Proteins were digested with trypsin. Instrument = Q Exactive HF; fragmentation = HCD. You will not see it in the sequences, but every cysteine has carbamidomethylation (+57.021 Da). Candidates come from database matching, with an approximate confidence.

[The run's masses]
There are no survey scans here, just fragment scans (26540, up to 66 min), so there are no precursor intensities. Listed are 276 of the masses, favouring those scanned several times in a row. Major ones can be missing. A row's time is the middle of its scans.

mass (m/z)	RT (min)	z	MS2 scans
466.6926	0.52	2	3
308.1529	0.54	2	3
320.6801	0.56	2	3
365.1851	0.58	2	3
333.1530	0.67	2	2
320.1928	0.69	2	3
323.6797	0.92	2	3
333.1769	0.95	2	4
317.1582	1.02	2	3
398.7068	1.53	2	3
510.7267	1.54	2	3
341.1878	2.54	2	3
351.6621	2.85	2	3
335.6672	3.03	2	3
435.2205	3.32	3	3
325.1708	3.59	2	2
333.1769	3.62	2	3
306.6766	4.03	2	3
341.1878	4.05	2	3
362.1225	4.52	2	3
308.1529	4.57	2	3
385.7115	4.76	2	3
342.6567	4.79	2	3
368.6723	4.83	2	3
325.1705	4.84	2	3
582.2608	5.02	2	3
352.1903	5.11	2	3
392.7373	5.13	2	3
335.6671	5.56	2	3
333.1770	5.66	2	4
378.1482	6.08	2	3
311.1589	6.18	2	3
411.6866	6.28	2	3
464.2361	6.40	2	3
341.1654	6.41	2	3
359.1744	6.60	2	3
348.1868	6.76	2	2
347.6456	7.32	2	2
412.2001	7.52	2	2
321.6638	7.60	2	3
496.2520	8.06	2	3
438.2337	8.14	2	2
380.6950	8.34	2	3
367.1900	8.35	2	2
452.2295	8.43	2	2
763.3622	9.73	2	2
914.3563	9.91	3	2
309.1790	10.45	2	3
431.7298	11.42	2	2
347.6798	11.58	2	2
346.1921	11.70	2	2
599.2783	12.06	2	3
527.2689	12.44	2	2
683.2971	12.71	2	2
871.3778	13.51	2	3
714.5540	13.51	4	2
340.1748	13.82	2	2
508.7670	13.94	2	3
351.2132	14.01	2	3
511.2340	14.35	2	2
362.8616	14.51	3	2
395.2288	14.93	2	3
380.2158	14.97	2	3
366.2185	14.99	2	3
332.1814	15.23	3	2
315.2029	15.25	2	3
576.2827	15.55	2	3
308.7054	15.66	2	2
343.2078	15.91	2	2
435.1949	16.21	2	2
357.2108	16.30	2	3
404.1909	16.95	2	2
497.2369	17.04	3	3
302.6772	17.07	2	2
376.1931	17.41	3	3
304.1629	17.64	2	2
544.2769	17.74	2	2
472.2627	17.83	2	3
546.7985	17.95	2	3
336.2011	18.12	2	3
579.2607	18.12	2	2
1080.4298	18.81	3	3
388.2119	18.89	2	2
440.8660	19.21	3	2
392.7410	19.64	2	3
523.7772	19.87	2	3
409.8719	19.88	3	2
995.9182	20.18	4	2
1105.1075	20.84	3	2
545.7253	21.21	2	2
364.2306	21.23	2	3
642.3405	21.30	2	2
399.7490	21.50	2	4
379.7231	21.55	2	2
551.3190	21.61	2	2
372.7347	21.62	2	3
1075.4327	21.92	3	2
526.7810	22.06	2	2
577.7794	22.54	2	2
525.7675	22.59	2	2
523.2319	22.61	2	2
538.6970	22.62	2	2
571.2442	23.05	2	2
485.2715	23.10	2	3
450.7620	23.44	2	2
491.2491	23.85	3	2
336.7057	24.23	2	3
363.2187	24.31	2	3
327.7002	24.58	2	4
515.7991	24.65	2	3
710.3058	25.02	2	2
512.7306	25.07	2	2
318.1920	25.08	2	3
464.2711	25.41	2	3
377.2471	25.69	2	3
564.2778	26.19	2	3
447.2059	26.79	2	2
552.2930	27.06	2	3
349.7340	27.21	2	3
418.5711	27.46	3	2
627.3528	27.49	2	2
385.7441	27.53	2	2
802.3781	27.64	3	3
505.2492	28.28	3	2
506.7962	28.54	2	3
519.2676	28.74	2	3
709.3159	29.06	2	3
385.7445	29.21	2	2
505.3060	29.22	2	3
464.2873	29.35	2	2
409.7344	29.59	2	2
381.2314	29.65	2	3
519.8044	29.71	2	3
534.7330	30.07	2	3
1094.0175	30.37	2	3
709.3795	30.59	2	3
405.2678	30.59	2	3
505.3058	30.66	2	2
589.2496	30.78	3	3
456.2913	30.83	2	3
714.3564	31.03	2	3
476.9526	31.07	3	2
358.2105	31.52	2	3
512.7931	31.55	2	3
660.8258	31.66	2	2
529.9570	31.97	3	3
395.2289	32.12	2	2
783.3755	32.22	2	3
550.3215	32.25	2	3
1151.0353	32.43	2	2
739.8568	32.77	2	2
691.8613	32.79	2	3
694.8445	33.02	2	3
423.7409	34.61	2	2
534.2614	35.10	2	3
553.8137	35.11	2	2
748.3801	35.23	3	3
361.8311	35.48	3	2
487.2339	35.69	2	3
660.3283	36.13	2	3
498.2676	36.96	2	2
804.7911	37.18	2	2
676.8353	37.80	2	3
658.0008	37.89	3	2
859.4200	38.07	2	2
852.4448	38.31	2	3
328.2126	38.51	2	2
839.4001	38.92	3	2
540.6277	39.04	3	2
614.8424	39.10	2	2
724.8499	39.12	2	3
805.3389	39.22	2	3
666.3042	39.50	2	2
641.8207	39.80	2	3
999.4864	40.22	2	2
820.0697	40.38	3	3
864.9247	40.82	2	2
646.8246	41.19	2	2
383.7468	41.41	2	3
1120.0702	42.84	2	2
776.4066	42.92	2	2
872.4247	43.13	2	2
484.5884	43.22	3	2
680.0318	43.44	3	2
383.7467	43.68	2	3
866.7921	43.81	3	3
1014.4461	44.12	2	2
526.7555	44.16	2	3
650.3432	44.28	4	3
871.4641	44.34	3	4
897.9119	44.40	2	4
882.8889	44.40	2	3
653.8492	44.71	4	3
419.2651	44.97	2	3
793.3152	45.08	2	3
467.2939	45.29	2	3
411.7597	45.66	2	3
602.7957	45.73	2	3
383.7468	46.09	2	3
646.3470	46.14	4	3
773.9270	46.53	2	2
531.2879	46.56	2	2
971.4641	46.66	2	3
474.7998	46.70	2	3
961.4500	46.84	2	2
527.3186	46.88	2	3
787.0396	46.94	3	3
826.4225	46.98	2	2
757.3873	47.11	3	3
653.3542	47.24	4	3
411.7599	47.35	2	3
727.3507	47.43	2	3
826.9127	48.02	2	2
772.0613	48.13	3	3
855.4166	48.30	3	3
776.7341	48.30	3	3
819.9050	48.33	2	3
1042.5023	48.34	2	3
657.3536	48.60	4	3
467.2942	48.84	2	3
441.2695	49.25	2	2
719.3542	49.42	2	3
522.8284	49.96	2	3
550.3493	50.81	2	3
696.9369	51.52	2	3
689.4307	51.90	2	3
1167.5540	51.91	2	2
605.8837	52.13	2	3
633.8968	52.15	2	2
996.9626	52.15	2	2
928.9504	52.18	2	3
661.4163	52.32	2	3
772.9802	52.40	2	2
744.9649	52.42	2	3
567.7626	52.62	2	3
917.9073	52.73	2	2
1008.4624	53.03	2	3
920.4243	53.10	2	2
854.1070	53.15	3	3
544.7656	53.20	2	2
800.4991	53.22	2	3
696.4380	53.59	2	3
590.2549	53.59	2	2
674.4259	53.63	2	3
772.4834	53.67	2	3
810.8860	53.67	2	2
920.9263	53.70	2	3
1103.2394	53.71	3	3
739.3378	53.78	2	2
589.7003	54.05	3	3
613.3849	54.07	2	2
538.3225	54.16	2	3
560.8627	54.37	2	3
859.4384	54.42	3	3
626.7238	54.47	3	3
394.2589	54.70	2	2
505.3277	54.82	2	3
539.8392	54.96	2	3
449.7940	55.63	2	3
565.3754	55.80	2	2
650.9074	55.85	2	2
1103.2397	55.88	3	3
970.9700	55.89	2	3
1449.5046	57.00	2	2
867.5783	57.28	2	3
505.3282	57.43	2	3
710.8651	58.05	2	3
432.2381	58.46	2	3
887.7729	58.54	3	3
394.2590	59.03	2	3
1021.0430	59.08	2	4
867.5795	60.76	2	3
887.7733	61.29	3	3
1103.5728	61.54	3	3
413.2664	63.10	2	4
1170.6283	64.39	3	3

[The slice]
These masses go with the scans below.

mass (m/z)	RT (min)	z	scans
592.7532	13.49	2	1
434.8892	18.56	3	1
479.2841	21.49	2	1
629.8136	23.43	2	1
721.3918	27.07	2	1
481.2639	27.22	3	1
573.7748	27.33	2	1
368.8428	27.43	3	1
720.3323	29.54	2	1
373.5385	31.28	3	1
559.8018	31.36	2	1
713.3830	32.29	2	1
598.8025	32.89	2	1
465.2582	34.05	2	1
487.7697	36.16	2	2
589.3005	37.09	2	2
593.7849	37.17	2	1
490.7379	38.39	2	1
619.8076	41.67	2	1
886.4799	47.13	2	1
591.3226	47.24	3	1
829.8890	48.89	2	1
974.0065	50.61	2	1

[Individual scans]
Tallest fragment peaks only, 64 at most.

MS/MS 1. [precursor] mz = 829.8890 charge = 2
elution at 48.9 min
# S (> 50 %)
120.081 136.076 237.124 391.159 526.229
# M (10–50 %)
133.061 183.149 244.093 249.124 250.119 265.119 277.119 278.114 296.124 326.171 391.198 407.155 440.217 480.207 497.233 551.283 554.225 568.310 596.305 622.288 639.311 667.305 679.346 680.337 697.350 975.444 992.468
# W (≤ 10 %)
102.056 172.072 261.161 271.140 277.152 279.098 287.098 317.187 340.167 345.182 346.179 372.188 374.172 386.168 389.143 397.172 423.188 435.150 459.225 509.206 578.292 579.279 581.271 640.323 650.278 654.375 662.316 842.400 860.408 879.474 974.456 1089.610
Likeliest peptide: FENYIPLDNGVTYN 99%
What each peak is: 102.056 [E immonium]; 120.081 [F immonium]; 133.061 [y1]; 136.076 [Y immonium]; 172.072 [int(NG)]; 237.124 [int(TY-CO)]; 244.093 [int(EN)]; 249.124 [a2]; 265.119 [int(TY)]; 271.140 [int(NGV)]; 277.119 [b2]; 277.152 [int(YI)]; 278.114 [y2-H2O]; 279.098 [y2-NH3]; 287.098 [int(DNG)]; 296.124 [y2]; 326.171 [int(PLD)]; 372.188 [int(NGVT)]; 386.168 [int(DNGV)]; 389.143 [int(ENY-H2O)]; 391.159 [b3]; 391.198 [int(NYI)]; 397.172 [y3]; 407.155 [int(ENY)]; 440.217 [int(PLDN)]; 497.233 [int(PLDNG)]; 526.229 [a4]; 554.225 [b4]; 596.305 [int(PLDNGV)]; 639.311 [a5]; 650.278 [b5-NH3]; 667.305 [b5]; 974.456 [b8-H2O]; 975.444 [b8-NH3]; 992.468 [b8]

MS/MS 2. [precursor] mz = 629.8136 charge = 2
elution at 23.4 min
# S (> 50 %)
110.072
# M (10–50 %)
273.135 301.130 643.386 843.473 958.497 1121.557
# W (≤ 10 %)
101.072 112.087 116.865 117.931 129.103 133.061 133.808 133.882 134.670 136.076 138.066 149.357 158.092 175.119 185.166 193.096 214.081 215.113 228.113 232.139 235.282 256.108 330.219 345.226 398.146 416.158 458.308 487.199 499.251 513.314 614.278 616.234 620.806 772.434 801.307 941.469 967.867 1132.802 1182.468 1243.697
Likeliest peptide: HYDAEGQILGR 99%
What each peak is: 101.072 [Q immonium]; 110.072 [H immonium]; 112.087 [R-NH3 immonium]; 136.076 [Y immonium]; 158.092 [y1-NH3]; 175.119 [y1]; 215.113 [y2-NH3]; 232.139 [y2]; 273.135 [a2]; 301.130 [b2]; 345.226 [y3]; 398.146 [b3-H2O]; 416.158 [b3]; 458.308 [y4]; 487.199 [b4]; 616.234 [b5]; 620.806 [precursor-H2O 2+]; 643.386 [y6]; 772.434 [y7]; 801.307 [b7]; 843.473 [y8]; 941.469 [y9-NH3]; 958.497 [y9]; 1121.557 [y10]

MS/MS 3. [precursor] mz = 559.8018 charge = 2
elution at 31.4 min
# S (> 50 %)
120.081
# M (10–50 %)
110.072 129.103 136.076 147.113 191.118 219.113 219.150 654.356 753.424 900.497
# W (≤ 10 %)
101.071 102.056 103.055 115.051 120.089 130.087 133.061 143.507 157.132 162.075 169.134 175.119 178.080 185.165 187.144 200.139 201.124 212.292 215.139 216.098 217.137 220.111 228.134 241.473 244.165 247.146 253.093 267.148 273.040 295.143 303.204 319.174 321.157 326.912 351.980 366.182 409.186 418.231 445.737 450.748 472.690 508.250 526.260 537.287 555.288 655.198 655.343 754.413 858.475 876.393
Likeliest peptide: AFFVVHDGVK 99%
What each peak is: 110.072 [H immonium]; 120.081 [F immonium]; 129.103 [y1-H2O]; 130.087 [y1-NH3]; 147.113 [y1]; 191.118 [a2]; 219.113 [b2]; 219.150 [int(FV-CO)]; 247.146 [int(FV)]; 253.093 [int(HD)]; 267.148 [int(FF-CO)]; 295.143 [int(FF)]; 303.204 [y3]; 319.174 [y6-NH3 2+]; 366.182 [b3]; 409.186 [int(VHDG)]; 418.231 [y4]; 450.748 [y8 2+]; 555.288 [y5]; 654.356 [y6]; 753.424 [y7]; 900.497 [y8]

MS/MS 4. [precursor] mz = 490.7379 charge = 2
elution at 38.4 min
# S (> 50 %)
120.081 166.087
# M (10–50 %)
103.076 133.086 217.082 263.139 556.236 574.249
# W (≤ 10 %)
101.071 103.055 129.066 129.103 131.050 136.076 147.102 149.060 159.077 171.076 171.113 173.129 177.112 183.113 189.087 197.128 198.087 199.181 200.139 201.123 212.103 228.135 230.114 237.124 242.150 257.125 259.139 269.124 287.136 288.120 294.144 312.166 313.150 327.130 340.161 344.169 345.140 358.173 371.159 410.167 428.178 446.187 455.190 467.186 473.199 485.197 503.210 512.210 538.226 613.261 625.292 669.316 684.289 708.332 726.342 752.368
Likeliest peptide: TDAGTGAIGAF 99%
What each peak is: 101.071 [int(AG-CO)]; 120.081 [F immonium]; 129.066 [int(AG)]; 159.077 [int(GT)]; 166.087 [y1]; 171.113 [int(IG)]; 189.087 [a2]; 212.103 [int(AGT-H2O)]; 217.082 [b2]; 230.114 [int(AGT)]; 237.124 [y2]; 242.150 [int(GAI)]; 287.136 [int(AGTG)]; 288.120 [b3]; 294.144 [y3]; 327.130 [b4-H2O]; 345.140 [b4]; 428.178 [b5-H2O]; 446.187 [b5]; 485.197 [b6-H2O]; 503.210 [b6]; 556.236 [b7-H2O]; 574.249 [b7]; 669.316 [b8-H2O]; 726.342 [b9-H2O]

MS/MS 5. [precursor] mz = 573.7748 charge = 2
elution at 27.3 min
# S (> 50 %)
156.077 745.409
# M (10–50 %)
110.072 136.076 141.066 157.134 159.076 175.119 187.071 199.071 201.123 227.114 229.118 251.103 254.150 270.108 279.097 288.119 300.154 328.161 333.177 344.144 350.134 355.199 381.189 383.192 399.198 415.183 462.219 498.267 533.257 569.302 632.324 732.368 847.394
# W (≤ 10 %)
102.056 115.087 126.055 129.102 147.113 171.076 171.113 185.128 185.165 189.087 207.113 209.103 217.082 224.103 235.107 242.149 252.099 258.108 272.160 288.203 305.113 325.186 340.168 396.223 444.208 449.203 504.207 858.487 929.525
Likeliest peptide: ADIDYAVATAH 99%
What each peak is: 110.072 [H immonium]; 136.076 [Y immonium]; 156.077 [y1]; 159.076 [a2]; 171.113 [int(AV)]; 187.071 [b2]; 201.123 [int(DI-CO)]; 207.113 [int(YA-CO)]; 209.103 [y2-H2O]; 227.114 [y2]; 229.118 [int(DI)]; 235.107 [int(YA)]; 242.149 [int(AVA)]; 251.103 [int(DY-CO)]; 272.160 [a3]; 279.097 [int(DY)]; 300.154 [b3]; 328.161 [y3]; 344.144 [int(DID)]; 350.134 [int(DYA)]; 381.189 [y4-H2O]; 399.198 [y4]; 415.183 [b4]; 449.203 [int(DYAV)]; 498.267 [y5]; 569.302 [y6]; 732.368 [y7]; 847.394 [y8]

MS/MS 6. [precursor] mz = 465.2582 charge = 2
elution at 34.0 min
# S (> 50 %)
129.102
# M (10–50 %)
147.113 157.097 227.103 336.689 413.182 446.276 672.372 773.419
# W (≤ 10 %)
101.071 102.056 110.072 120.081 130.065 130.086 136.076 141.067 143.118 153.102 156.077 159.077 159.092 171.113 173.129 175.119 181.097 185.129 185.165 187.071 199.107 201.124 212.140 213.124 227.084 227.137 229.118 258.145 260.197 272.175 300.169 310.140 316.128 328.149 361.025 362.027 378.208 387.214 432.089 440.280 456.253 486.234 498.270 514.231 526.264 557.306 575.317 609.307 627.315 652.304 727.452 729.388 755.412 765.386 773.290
Likeliest peptide: GVTPEWIK 99%
What each peak is: 102.056 [E immonium]; 129.102 [a2]; 130.086 [y1-NH3]; 147.113 [y1]; 157.097 [b2]; 159.092 [W immonium]; 171.113 [int(TP-CO)]; 173.129 [int(VT-CO)]; 181.097 [int(TP-H2O)]; 199.107 [int(TP)]; 201.124 [int(VT)]; 227.103 [int(PE)]; 258.145 [b3]; 260.197 [y2]; 272.175 [int(WI-CO)]; 300.169 [int(WI)]; 310.140 [int(TPE-H2O)]; 316.128 [int(EW)]; 328.149 [int(TPE)]; 336.689 [y5 2+]; 378.208 [y6-H2O 2+]; 387.214 [y6 2+]; 413.182 [int(PEW)]; 446.276 [y3]; 456.253 [precursor-H2O 2+]; 514.231 [int(TPEW)]; 526.264 [int(PEWI)]; 557.306 [y4-H2O]; 575.317 [y4]; 652.304 [b6-H2O]; 672.372 [y5]; 755.412 [y6-H2O]; 765.386 [b7-H2O]; 773.419 [y6]

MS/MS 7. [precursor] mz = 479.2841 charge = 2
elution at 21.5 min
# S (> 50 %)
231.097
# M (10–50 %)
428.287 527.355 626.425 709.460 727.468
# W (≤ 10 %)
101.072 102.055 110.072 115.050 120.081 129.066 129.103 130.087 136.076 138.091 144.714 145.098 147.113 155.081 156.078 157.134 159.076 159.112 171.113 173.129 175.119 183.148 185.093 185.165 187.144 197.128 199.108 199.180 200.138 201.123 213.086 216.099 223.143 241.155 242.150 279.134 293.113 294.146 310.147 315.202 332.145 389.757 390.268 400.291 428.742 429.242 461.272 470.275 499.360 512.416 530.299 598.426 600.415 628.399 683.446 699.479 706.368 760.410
Likeliest peptide: TEEPIIKK 85% or other 15%
What each peak is: 102.055 [E immonium]; 129.103 [y1-H2O]; 130.087 [y1-NH3]; 147.113 [y1]; 213.086 [b2-H2O]; 231.097 [b2]; 332.145 [a3]; 470.275 [precursor-H2O 2+]; 598.426 [y5]; 709.460 [y6-H2O]; 727.468 [y6]

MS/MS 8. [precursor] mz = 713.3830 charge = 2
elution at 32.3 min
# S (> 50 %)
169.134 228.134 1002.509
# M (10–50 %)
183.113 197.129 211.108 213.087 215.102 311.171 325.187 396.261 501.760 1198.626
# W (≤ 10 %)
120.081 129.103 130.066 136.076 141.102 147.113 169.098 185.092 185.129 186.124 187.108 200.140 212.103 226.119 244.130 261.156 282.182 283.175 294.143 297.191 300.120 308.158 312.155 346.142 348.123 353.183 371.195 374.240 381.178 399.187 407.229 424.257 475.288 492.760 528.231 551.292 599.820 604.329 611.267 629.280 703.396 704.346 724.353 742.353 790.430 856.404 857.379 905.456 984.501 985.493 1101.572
Likeliest peptide: LNPVPDSVETLNK 99%
What each peak is: 129.103 [y1-H2O]; 147.113 [y1]; 169.098 [int(SV-H2O)]; 169.134 [int(PV-CO)]; 185.092 [int(PD-CO)]; 187.108 [int(SV)]; 197.129 [int(PV)]; 200.140 [a2]; 211.108 [b2-NH3]; 212.103 [int(NP)]; 213.087 [int(PD)]; 228.134 [b2]; 244.130 [y2-NH3]; 261.156 [y2]; 297.191 [a3]; 300.120 [int(PDS)]; 308.158 [b3-NH3]; 311.171 [int(NPV)]; 312.155 [int(VPD)]; 325.187 [b3]; 374.240 [y3]; 396.261 [a4]; 399.187 [int(VPDS)]; 407.229 [b4-NH3]; 424.257 [b4]; 475.288 [y4]; 492.760 [y9-H2O 2+]; 501.760 [y9 2+]; 528.231 [int(PDSVE)]; 551.292 [y10 2+]; 599.820 [y11 2+]; 604.329 [y5]; 629.280 [int(PDSVET)]; 703.396 [y6]; 790.430 [y7]; 905.456 [y8]; 984.501 [y9-H2O]; 985.493 [y9-NH3]; 1002.509 [y9]; 1101.572 [y10]; 1198.626 [y11]

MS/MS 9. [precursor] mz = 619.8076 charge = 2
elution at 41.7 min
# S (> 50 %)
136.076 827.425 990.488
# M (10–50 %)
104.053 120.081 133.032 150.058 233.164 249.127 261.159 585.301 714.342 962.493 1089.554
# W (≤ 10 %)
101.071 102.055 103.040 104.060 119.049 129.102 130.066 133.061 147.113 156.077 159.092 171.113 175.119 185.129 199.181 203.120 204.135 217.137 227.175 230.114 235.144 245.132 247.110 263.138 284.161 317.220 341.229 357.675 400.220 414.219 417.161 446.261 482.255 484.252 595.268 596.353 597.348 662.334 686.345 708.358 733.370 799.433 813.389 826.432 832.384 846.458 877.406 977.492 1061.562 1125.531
Likeliest peptide: ALREDELYVM 99%
What each peak is: 102.055 [E immonium]; 104.053 [M immonium]; 136.076 [Y immonium]; 150.058 [y1]; 185.129 [b2]; 235.144 [int(YV-CO)]; 249.127 [y2]; 263.138 [int(YV)]; 341.229 [b3]; 357.675 [b6 2+]; 414.219 [b7 2+]; 585.301 [b5]; 686.345 [a6]; 714.342 [b6]; 799.433 [a7]; 827.425 [b7]; 962.493 [a8]; 990.488 [b8]; 1061.562 [a9]; 1089.554 [b9]

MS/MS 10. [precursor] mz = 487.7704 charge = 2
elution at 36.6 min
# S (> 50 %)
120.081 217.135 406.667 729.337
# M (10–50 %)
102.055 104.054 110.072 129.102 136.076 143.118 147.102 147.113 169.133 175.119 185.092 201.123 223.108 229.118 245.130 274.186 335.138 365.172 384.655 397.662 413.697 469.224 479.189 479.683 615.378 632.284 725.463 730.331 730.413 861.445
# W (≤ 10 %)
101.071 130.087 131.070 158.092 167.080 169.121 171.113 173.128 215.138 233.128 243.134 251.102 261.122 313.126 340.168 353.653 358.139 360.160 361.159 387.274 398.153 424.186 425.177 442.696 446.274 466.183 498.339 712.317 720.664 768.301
Likeliest peptide: IMDIVEVR 65% or other 35%
What each peak is: 102.055 [E immonium]; 104.054 [M immonium]; 158.092 [y1-NH3]; 175.119 [y1]; 217.135 [a2]; 245.130 [b2]; 274.186 [y2]; 360.160 [b3]; 615.378 [y5]; 730.413 [y6]; 861.445 [y7]

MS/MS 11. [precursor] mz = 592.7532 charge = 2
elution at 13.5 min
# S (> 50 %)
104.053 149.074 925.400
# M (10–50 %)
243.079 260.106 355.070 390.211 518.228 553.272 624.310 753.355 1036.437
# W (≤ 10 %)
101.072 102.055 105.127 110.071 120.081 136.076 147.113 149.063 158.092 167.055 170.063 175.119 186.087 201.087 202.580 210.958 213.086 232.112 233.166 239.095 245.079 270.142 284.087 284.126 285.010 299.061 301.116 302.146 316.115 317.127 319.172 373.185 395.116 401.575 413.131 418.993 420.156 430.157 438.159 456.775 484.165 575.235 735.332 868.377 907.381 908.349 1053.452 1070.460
Likeliest peptide: MQGDEAYAGSR 99%
What each peak is: 101.072 [Q immonium]; 102.055 [E immonium]; 104.053 [M immonium]; 136.076 [Y immonium]; 158.092 [y1-NH3]; 175.119 [y1]; 186.087 [int(QG)]; 201.087 [int(EA)]; 232.112 [a2]; 243.079 [b2-NH3]; 260.106 [b2]; 301.116 [int(QGD)]; 302.146 [y3-NH3]; 316.115 [int(DEA)]; 317.127 [b3]; 319.172 [y3]; 373.185 [y4-NH3]; 390.211 [y4]; 430.157 [int(QGDE)]; 518.228 [y10-H2O 2+]; 553.272 [y5]; 624.310 [y6]; 753.355 [y7]; 868.377 [y8]; 907.381 [y9-H2O]; 925.400 [y9]; 1036.437 [y10-NH3]; 1053.452 [y10]

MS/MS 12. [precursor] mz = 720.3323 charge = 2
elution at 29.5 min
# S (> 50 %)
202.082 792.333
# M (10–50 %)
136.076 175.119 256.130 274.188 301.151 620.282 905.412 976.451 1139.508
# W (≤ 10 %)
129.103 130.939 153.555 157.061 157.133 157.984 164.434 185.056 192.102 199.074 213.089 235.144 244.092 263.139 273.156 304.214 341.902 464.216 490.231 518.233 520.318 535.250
Likeliest peptide: SNVYAIGDCADVR 99%
What each peak is: 136.076 [Y immonium]; 175.119 [y1]; 185.056 [b2-NH3]; 202.082 [b2]; 235.144 [int(VY-CO)]; 263.139 [int(VY)]; 273.156 [a3]; 274.188 [y2]; 301.151 [b3]; 464.216 [b4]; 535.250 [b5]; 620.282 [y5]; 792.333 [y7]; 905.412 [y8]; 976.451 [y9]; 1139.508 [y10]

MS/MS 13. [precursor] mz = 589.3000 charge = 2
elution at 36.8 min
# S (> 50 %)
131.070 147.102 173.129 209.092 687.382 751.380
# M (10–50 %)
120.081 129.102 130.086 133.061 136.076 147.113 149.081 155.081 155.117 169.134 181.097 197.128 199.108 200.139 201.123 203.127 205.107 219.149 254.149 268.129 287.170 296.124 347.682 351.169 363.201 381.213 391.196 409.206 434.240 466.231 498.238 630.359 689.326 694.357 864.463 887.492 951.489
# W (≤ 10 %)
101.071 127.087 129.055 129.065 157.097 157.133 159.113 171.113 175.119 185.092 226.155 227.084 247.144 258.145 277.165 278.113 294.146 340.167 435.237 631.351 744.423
Likeliest peptide: EPSLGPVFGM(+15.99)K 99%
What each peak is: 120.081 [F immonium]; 129.102 [y1-H2O]; 130.086 [y1-NH3]; 147.113 [y1]; 199.108 [a2]; 209.092 [b2-H2O]; 254.149 [int(GPV)]; 258.145 [int(SLG)]; 287.170 [y3-CH4SO]; 294.146 [y2]; 296.124 [b3-H2O]; 347.682 [y6 2+]; 351.169 [y3]; 409.206 [b4-H2O]; 434.240 [y4-CH4SO]; 466.231 [b5-H2O]; 498.238 [y4]; 630.359 [y6-CH4SO]; 687.382 [y7-CH4SO]; 694.357 [y6]; 751.380 [y7]; 864.463 [y8]; 887.492 [y9-CH4SO]; 951.489 [y9]

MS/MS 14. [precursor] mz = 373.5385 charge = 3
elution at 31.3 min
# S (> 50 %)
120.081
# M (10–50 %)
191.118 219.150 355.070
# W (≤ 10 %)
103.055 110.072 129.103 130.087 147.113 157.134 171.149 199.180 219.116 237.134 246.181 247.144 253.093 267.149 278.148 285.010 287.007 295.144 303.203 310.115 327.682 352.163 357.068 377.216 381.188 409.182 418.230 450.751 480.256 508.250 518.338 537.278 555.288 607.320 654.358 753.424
Same neutral mass as scan 3, in a different charge state and at about the same time. Recurring here: scan 3's b2, y1, y3, y4, y5, y6, y7 and y8 2+.
Likeliest peptide: AFFVVHDGVK 99%
What each peak is: 110.072 [H immonium]; 120.081 [F immonium]; 129.103 [y1-H2O]; 130.087 [y1-NH3]; 147.113 [y1]; 191.118 [a2]; 219.116 [b2]; 219.150 [int(FV-CO)]; 237.134 [int(VH)]; 246.181 [y2]; 247.144 [int(FV)]; 253.093 [int(HD)]; 267.149 [int(FF-CO)]; 278.148 [y5 2+]; 295.144 [int(FF)]; 303.203 [y3]; 310.115 [int(HDG)]; 327.682 [y6 2+]; 352.163 [int(VHD)]; 377.216 [y7 2+]; 409.182 [int(VHDG)]; 418.230 [y4]; 450.751 [y8 2+]; 537.278 [y5-H2O]; 555.288 [y5]; 654.358 [y6]; 753.424 [y7]

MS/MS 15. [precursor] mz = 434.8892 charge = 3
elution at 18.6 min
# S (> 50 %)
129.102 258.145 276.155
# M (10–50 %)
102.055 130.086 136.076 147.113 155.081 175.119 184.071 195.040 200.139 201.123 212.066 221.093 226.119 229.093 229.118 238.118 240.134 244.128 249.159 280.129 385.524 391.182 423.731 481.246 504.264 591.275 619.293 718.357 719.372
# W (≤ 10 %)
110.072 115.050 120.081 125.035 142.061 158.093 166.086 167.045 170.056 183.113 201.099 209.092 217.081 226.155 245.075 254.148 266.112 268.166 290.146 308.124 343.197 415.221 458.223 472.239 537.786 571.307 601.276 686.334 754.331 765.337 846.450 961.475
Likeliest peptide: NNIDKVDIDEK 99%
What each peak is: 102.055 [E immonium]; 129.102 [y1-H2O]; 130.086 [y1-NH3]; 147.113 [y1]; 201.099 [a2]; 201.123 [int(ID-CO)]; 212.066 [b2-NH3]; 217.081 [int(DE-CO)]; 229.093 [b2]; 229.118 [int(ID)]; 244.128 [int(DK)]; 245.075 [int(DE)]; 258.145 [y2-H2O]; 276.155 [y2]; 343.197 [int(DKV)]; 391.182 [y3]; 415.221 [y7-NH3 2+]; 423.731 [y7 2+]; 458.223 [int(DKVD)]; 472.239 [y8-H2O 2+]; 481.246 [y8 2+]; 504.264 [y4]; 537.786 [y9 2+]; 601.276 [y5-H2O]; 619.293 [y5]; 718.357 [y6]; 846.450 [y7]; 961.475 [y8]

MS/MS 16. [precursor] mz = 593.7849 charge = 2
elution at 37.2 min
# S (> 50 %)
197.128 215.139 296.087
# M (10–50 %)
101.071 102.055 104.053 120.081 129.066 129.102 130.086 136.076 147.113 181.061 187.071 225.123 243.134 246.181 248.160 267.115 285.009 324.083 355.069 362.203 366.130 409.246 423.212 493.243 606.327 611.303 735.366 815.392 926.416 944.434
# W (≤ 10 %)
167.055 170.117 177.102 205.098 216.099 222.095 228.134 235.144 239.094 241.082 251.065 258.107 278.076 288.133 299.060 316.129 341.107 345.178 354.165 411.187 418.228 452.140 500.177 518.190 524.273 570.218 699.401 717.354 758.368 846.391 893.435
Likeliest peptide: EIEGFSDYVK 99%
What each peak is: 102.055 [a1]; 120.081 [F immonium]; 129.102 [y1-H2O]; 130.086 [y1-NH3]; 136.076 [Y immonium]; 147.113 [y1]; 177.102 [int(GF-CO)]; 187.071 [int(EG)]; 205.098 [int(GF)]; 215.139 [a2]; 225.123 [b2-H2O]; 243.134 [b2]; 246.181 [y2]; 354.165 [b3-H2O]; 366.130 [int(SDY)]; 409.246 [y3]; 411.187 [b4-H2O]; 524.273 [y4]; 611.303 [y5]; 758.368 [y6]; 815.392 [y7]; 926.416 [y8-H2O]; 944.434 [y8]

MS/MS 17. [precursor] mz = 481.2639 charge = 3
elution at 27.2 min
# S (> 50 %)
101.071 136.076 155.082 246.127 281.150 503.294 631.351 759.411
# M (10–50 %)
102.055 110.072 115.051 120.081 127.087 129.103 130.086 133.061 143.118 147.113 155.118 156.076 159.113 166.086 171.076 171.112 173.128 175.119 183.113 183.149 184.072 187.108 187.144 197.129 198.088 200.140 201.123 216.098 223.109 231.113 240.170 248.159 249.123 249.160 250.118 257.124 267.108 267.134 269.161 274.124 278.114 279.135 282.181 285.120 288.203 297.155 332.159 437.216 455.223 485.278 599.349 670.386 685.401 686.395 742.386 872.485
Likeliest peptide: GGSTIGPIQQSQIR 99%
What each peak is: 101.071 [Q immonium]; 115.051 [b2]; 175.119 [y1]; 184.072 [b3-H2O]; 285.120 [b4-H2O]; 288.203 [y2]; 455.223 [b6-H2O]; 485.278 [y8 2+]; 503.294 [y4]; 631.351 [y5]; 742.386 [y6-NH3]; 759.411 [y6]

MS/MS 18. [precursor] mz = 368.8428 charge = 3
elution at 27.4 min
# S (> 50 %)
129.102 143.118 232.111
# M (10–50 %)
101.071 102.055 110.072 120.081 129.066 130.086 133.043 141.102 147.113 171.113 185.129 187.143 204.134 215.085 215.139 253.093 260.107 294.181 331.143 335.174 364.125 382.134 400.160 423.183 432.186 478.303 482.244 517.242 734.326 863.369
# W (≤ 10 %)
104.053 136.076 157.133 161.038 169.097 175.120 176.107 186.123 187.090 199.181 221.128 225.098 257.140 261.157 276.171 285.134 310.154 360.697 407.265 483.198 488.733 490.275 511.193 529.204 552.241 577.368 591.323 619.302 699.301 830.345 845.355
Likeliest peptide: AGLEDHFMGK 99%
What each peak is: 101.071 [a2]; 102.055 [E immonium]; 104.053 [M immonium]; 110.072 [H immonium]; 120.081 [F immonium]; 129.066 [b2]; 129.102 [y1-H2O]; 130.086 [y1-NH3]; 147.113 [y1]; 186.123 [y2-H2O]; 204.134 [y2]; 310.154 [y5 2+]; 335.174 [y3]; 364.125 [int(EDH-H2O)]; 382.134 [int(EDH)]; 400.160 [int(DHF)]; 423.183 [y7-H2O 2+]; 432.186 [y7 2+]; 482.244 [y4]; 488.733 [y8 2+]; 517.242 [y9 2+]; 529.204 [int(EDHF)]; 619.302 [y5]; 734.326 [y6]; 845.355 [y7-H2O]; 863.369 [y7]

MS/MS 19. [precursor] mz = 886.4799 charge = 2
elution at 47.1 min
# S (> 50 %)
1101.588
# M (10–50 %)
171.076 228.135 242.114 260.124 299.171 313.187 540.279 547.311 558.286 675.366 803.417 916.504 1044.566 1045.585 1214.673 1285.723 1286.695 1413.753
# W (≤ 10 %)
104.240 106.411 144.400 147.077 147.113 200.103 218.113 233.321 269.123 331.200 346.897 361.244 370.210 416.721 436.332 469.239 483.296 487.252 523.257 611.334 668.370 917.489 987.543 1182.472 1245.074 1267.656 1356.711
Likeliest peptide: STAVGAAIGGALGAGAGELTK 99%
What each peak is: 147.113 [y1]; 171.076 [b2-H2O]; 200.103 [int(GAA)]; 228.135 [int(AVG)]; 242.114 [b3-H2O]; 260.124 [b3]; 299.171 [int(AVGA)]; 313.187 [int(GAAI)]; 361.244 [y3]; 469.239 [b6-H2O]; 487.252 [b6]; 540.279 [b7-H2O]; 547.311 [y5]; 558.286 [b7]; 675.366 [y7]; 803.417 [y9]; 916.504 [y10]; 987.543 [y11]; 1044.566 [y12]; 1101.588 [y13]; 1214.673 [y14]; 1285.723 [y15]; 1413.753 [y17]

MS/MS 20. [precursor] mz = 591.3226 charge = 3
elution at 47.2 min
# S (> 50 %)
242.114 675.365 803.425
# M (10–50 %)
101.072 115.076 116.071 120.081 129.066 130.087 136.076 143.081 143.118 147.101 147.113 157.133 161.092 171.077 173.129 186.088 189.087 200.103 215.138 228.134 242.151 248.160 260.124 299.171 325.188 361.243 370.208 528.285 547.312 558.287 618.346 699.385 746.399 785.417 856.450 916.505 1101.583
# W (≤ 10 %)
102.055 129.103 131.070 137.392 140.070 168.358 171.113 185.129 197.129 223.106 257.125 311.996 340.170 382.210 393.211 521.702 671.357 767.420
Same neutral mass as scan 19, in a different charge state and at about the same time. Recurring here: that scan's b7, y1, y3, y5, y7, y9, y10 and y13.
Likeliest peptide: STAVGAAIGGALGAGAGELTK 99%
What each peak is: 101.072 [int(GA-CO)]; 102.055 [E immonium]; 116.071 [y2-NH3 2+]; 129.066 [int(GA)]; 129.103 [y1-H2O]; 130.087 [y1-NH3]; 143.081 [int(AA)]; 143.118 [int(AV-CO)]; 147.113 [y1]; 157.133 [int(AI-CO)]; 161.092 [a2]; 171.077 [b2-H2O]; 171.113 [int(AV)]; 185.129 [int(AI)]; 186.088 [int(GGA)]; 189.087 [b2]; 197.129 [int(LT-H2O)]; 200.103 [int(GAA)]; 215.138 [int(LT)]; 228.134 [int(AVG)]; 242.114 [b3-H2O]; 242.151 [int(AIG)]; 248.160 [y2]; 257.125 [int(GAGA)]; 260.124 [b3]; 299.171 [int(AVGA)]; 361.243 [y3]; 393.211 [y9-H2O 2+]; 547.312 [y5]; 558.287 [b7]; 618.346 [y6]; 675.365 [y7]; 746.399 [y8]; 785.417 [b10]; 803.425 [y9]; 856.450 [b11]; 916.505 [y10]; 1101.583 [y13]

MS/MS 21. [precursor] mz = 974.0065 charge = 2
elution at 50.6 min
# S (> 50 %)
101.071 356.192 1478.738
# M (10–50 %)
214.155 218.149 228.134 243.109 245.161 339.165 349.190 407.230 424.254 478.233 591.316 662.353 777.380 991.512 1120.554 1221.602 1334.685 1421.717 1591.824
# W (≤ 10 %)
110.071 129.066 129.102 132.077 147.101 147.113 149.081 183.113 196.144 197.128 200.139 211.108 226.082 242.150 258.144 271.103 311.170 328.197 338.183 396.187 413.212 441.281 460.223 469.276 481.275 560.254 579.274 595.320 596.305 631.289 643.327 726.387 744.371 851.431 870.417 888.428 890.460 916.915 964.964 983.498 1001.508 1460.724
Likeliest peptide: LNQIGSLTETLDAIEMAK 99%
What each peak is: 101.071 [Q immonium]; 129.102 [y1-H2O]; 147.113 [y1]; 200.139 [a2]; 211.108 [b2-NH3]; 214.155 [int(QI-CO)]; 218.149 [y2]; 228.134 [b2]; 242.150 [int(QI)]; 243.109 [int(NQ)]; 258.144 [int(IGS)]; 328.197 [a3]; 338.183 [b3-H2O]; 339.165 [b3-NH3]; 349.190 [y3]; 356.192 [b3]; 413.212 [int(NQIG)]; 441.281 [a4]; 460.223 [y4-H2O]; 469.276 [b4]; 478.233 [y4]; 591.316 [y5]; 595.320 [b6-H2O]; 596.305 [b6-NH3]; 662.353 [y6]; 777.380 [y7]; 851.431 [y16-H2O 2+]; 890.460 [y8]; 991.512 [y9]; 1120.554 [y10]; 1221.602 [y11]; 1334.685 [y12]; 1421.717 [y13]; 1460.724 [y14-H2O]; 1478.738 [y14]; 1591.824 [y15]

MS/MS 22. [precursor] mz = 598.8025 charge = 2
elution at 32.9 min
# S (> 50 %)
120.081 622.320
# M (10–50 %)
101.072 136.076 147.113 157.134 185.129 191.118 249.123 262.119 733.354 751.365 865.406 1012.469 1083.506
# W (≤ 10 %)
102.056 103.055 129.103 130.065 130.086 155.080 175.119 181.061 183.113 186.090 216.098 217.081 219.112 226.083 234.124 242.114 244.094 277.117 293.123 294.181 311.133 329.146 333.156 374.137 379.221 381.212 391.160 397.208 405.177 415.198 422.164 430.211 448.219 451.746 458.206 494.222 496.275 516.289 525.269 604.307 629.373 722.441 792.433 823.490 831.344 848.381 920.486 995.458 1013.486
Likeliest peptide: IAFNEPGSSFK 99%
What each peak is: 102.056 [E immonium]; 120.081 [F immonium]; 129.103 [y1-H2O]; 130.086 [y1-NH3]; 147.113 [y1]; 155.080 [int(PG)]; 157.134 [a2]; 185.129 [b2]; 191.118 [int(AF-CO)]; 216.098 [int(NE-CO)]; 219.112 [int(AF)]; 226.083 [int(NE-H2O)]; 234.124 [int(FN-CO)]; 242.114 [int(PGS)]; 244.094 [int(NE)]; 262.119 [int(FN)]; 294.181 [y2]; 329.146 [int(PGSS)]; 333.156 [int(AFN)]; 381.212 [y3]; 391.160 [int(FNE)]; 525.269 [y5]; 604.307 [y6-H2O]; 622.320 [y6]; 733.354 [y7-H2O]; 751.365 [y7]; 848.381 [y8-NH3]; 865.406 [y8]; 995.458 [y9-NH3]; 1012.469 [y9]; 1083.506 [y10]

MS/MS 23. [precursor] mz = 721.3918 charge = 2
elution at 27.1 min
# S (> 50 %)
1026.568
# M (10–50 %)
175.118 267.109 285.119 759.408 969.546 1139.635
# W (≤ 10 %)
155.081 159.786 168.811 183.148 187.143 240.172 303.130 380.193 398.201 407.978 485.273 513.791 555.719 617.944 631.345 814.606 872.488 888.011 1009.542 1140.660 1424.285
The same neutral mass as scan 17, in a different charge state and at about the same time. The peaks in common include scan 17's y1, y5, y6 and y8 2+.
Likeliest peptide: GGSTIGPIQQSQIR 99%
What each peak is: 155.081 [int(GP)]; 175.118 [y1]; 285.119 [b4-H2O]; 303.130 [b4]; 398.201 [b5-H2O]; 485.273 [y8 2+]; 513.791 [y9 2+]; 631.345 [y5]; 759.408 [y6]; 872.488 [y7]; 969.546 [y8]; 1009.542 [y9-NH3]; 1026.568 [y9]; 1139.635 [y10]

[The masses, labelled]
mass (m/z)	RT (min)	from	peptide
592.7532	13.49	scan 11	MQGDEAYAGSR
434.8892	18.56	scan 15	NNIDKVDIDEK
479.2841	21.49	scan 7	TEEPIIKK
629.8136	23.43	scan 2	HYDAEGQILGR
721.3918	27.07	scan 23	GGSTIGPIQQSQIR
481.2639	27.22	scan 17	GGSTIGPIQQSQIR
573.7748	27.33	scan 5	ADIDYAVATAH
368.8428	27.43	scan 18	AGLEDHFMGK
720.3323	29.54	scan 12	SNVYAIGDCADVR
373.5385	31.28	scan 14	AFFVVHDGVK
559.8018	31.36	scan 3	AFFVVHDGVK
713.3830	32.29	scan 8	LNPVPDSVETLNK
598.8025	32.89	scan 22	IAFNEPGSSFK
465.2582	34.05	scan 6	GVTPEWIK
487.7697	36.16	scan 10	IMDIVEVR (uncertain)
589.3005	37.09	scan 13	EPSLGPVFGM(+15.99)K
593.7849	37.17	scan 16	EIEGFSDYVK
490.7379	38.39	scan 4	TDAGTGAIGAF
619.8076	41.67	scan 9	ALREDELYVM
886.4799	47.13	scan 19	STAVGAAIGGALGAGAGELTK
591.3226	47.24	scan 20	STAVGAAIGGALGAGAGELTK
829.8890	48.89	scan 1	FENYIPLDNGVTYN
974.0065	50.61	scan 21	LNQIGSLTETLDAIEMAK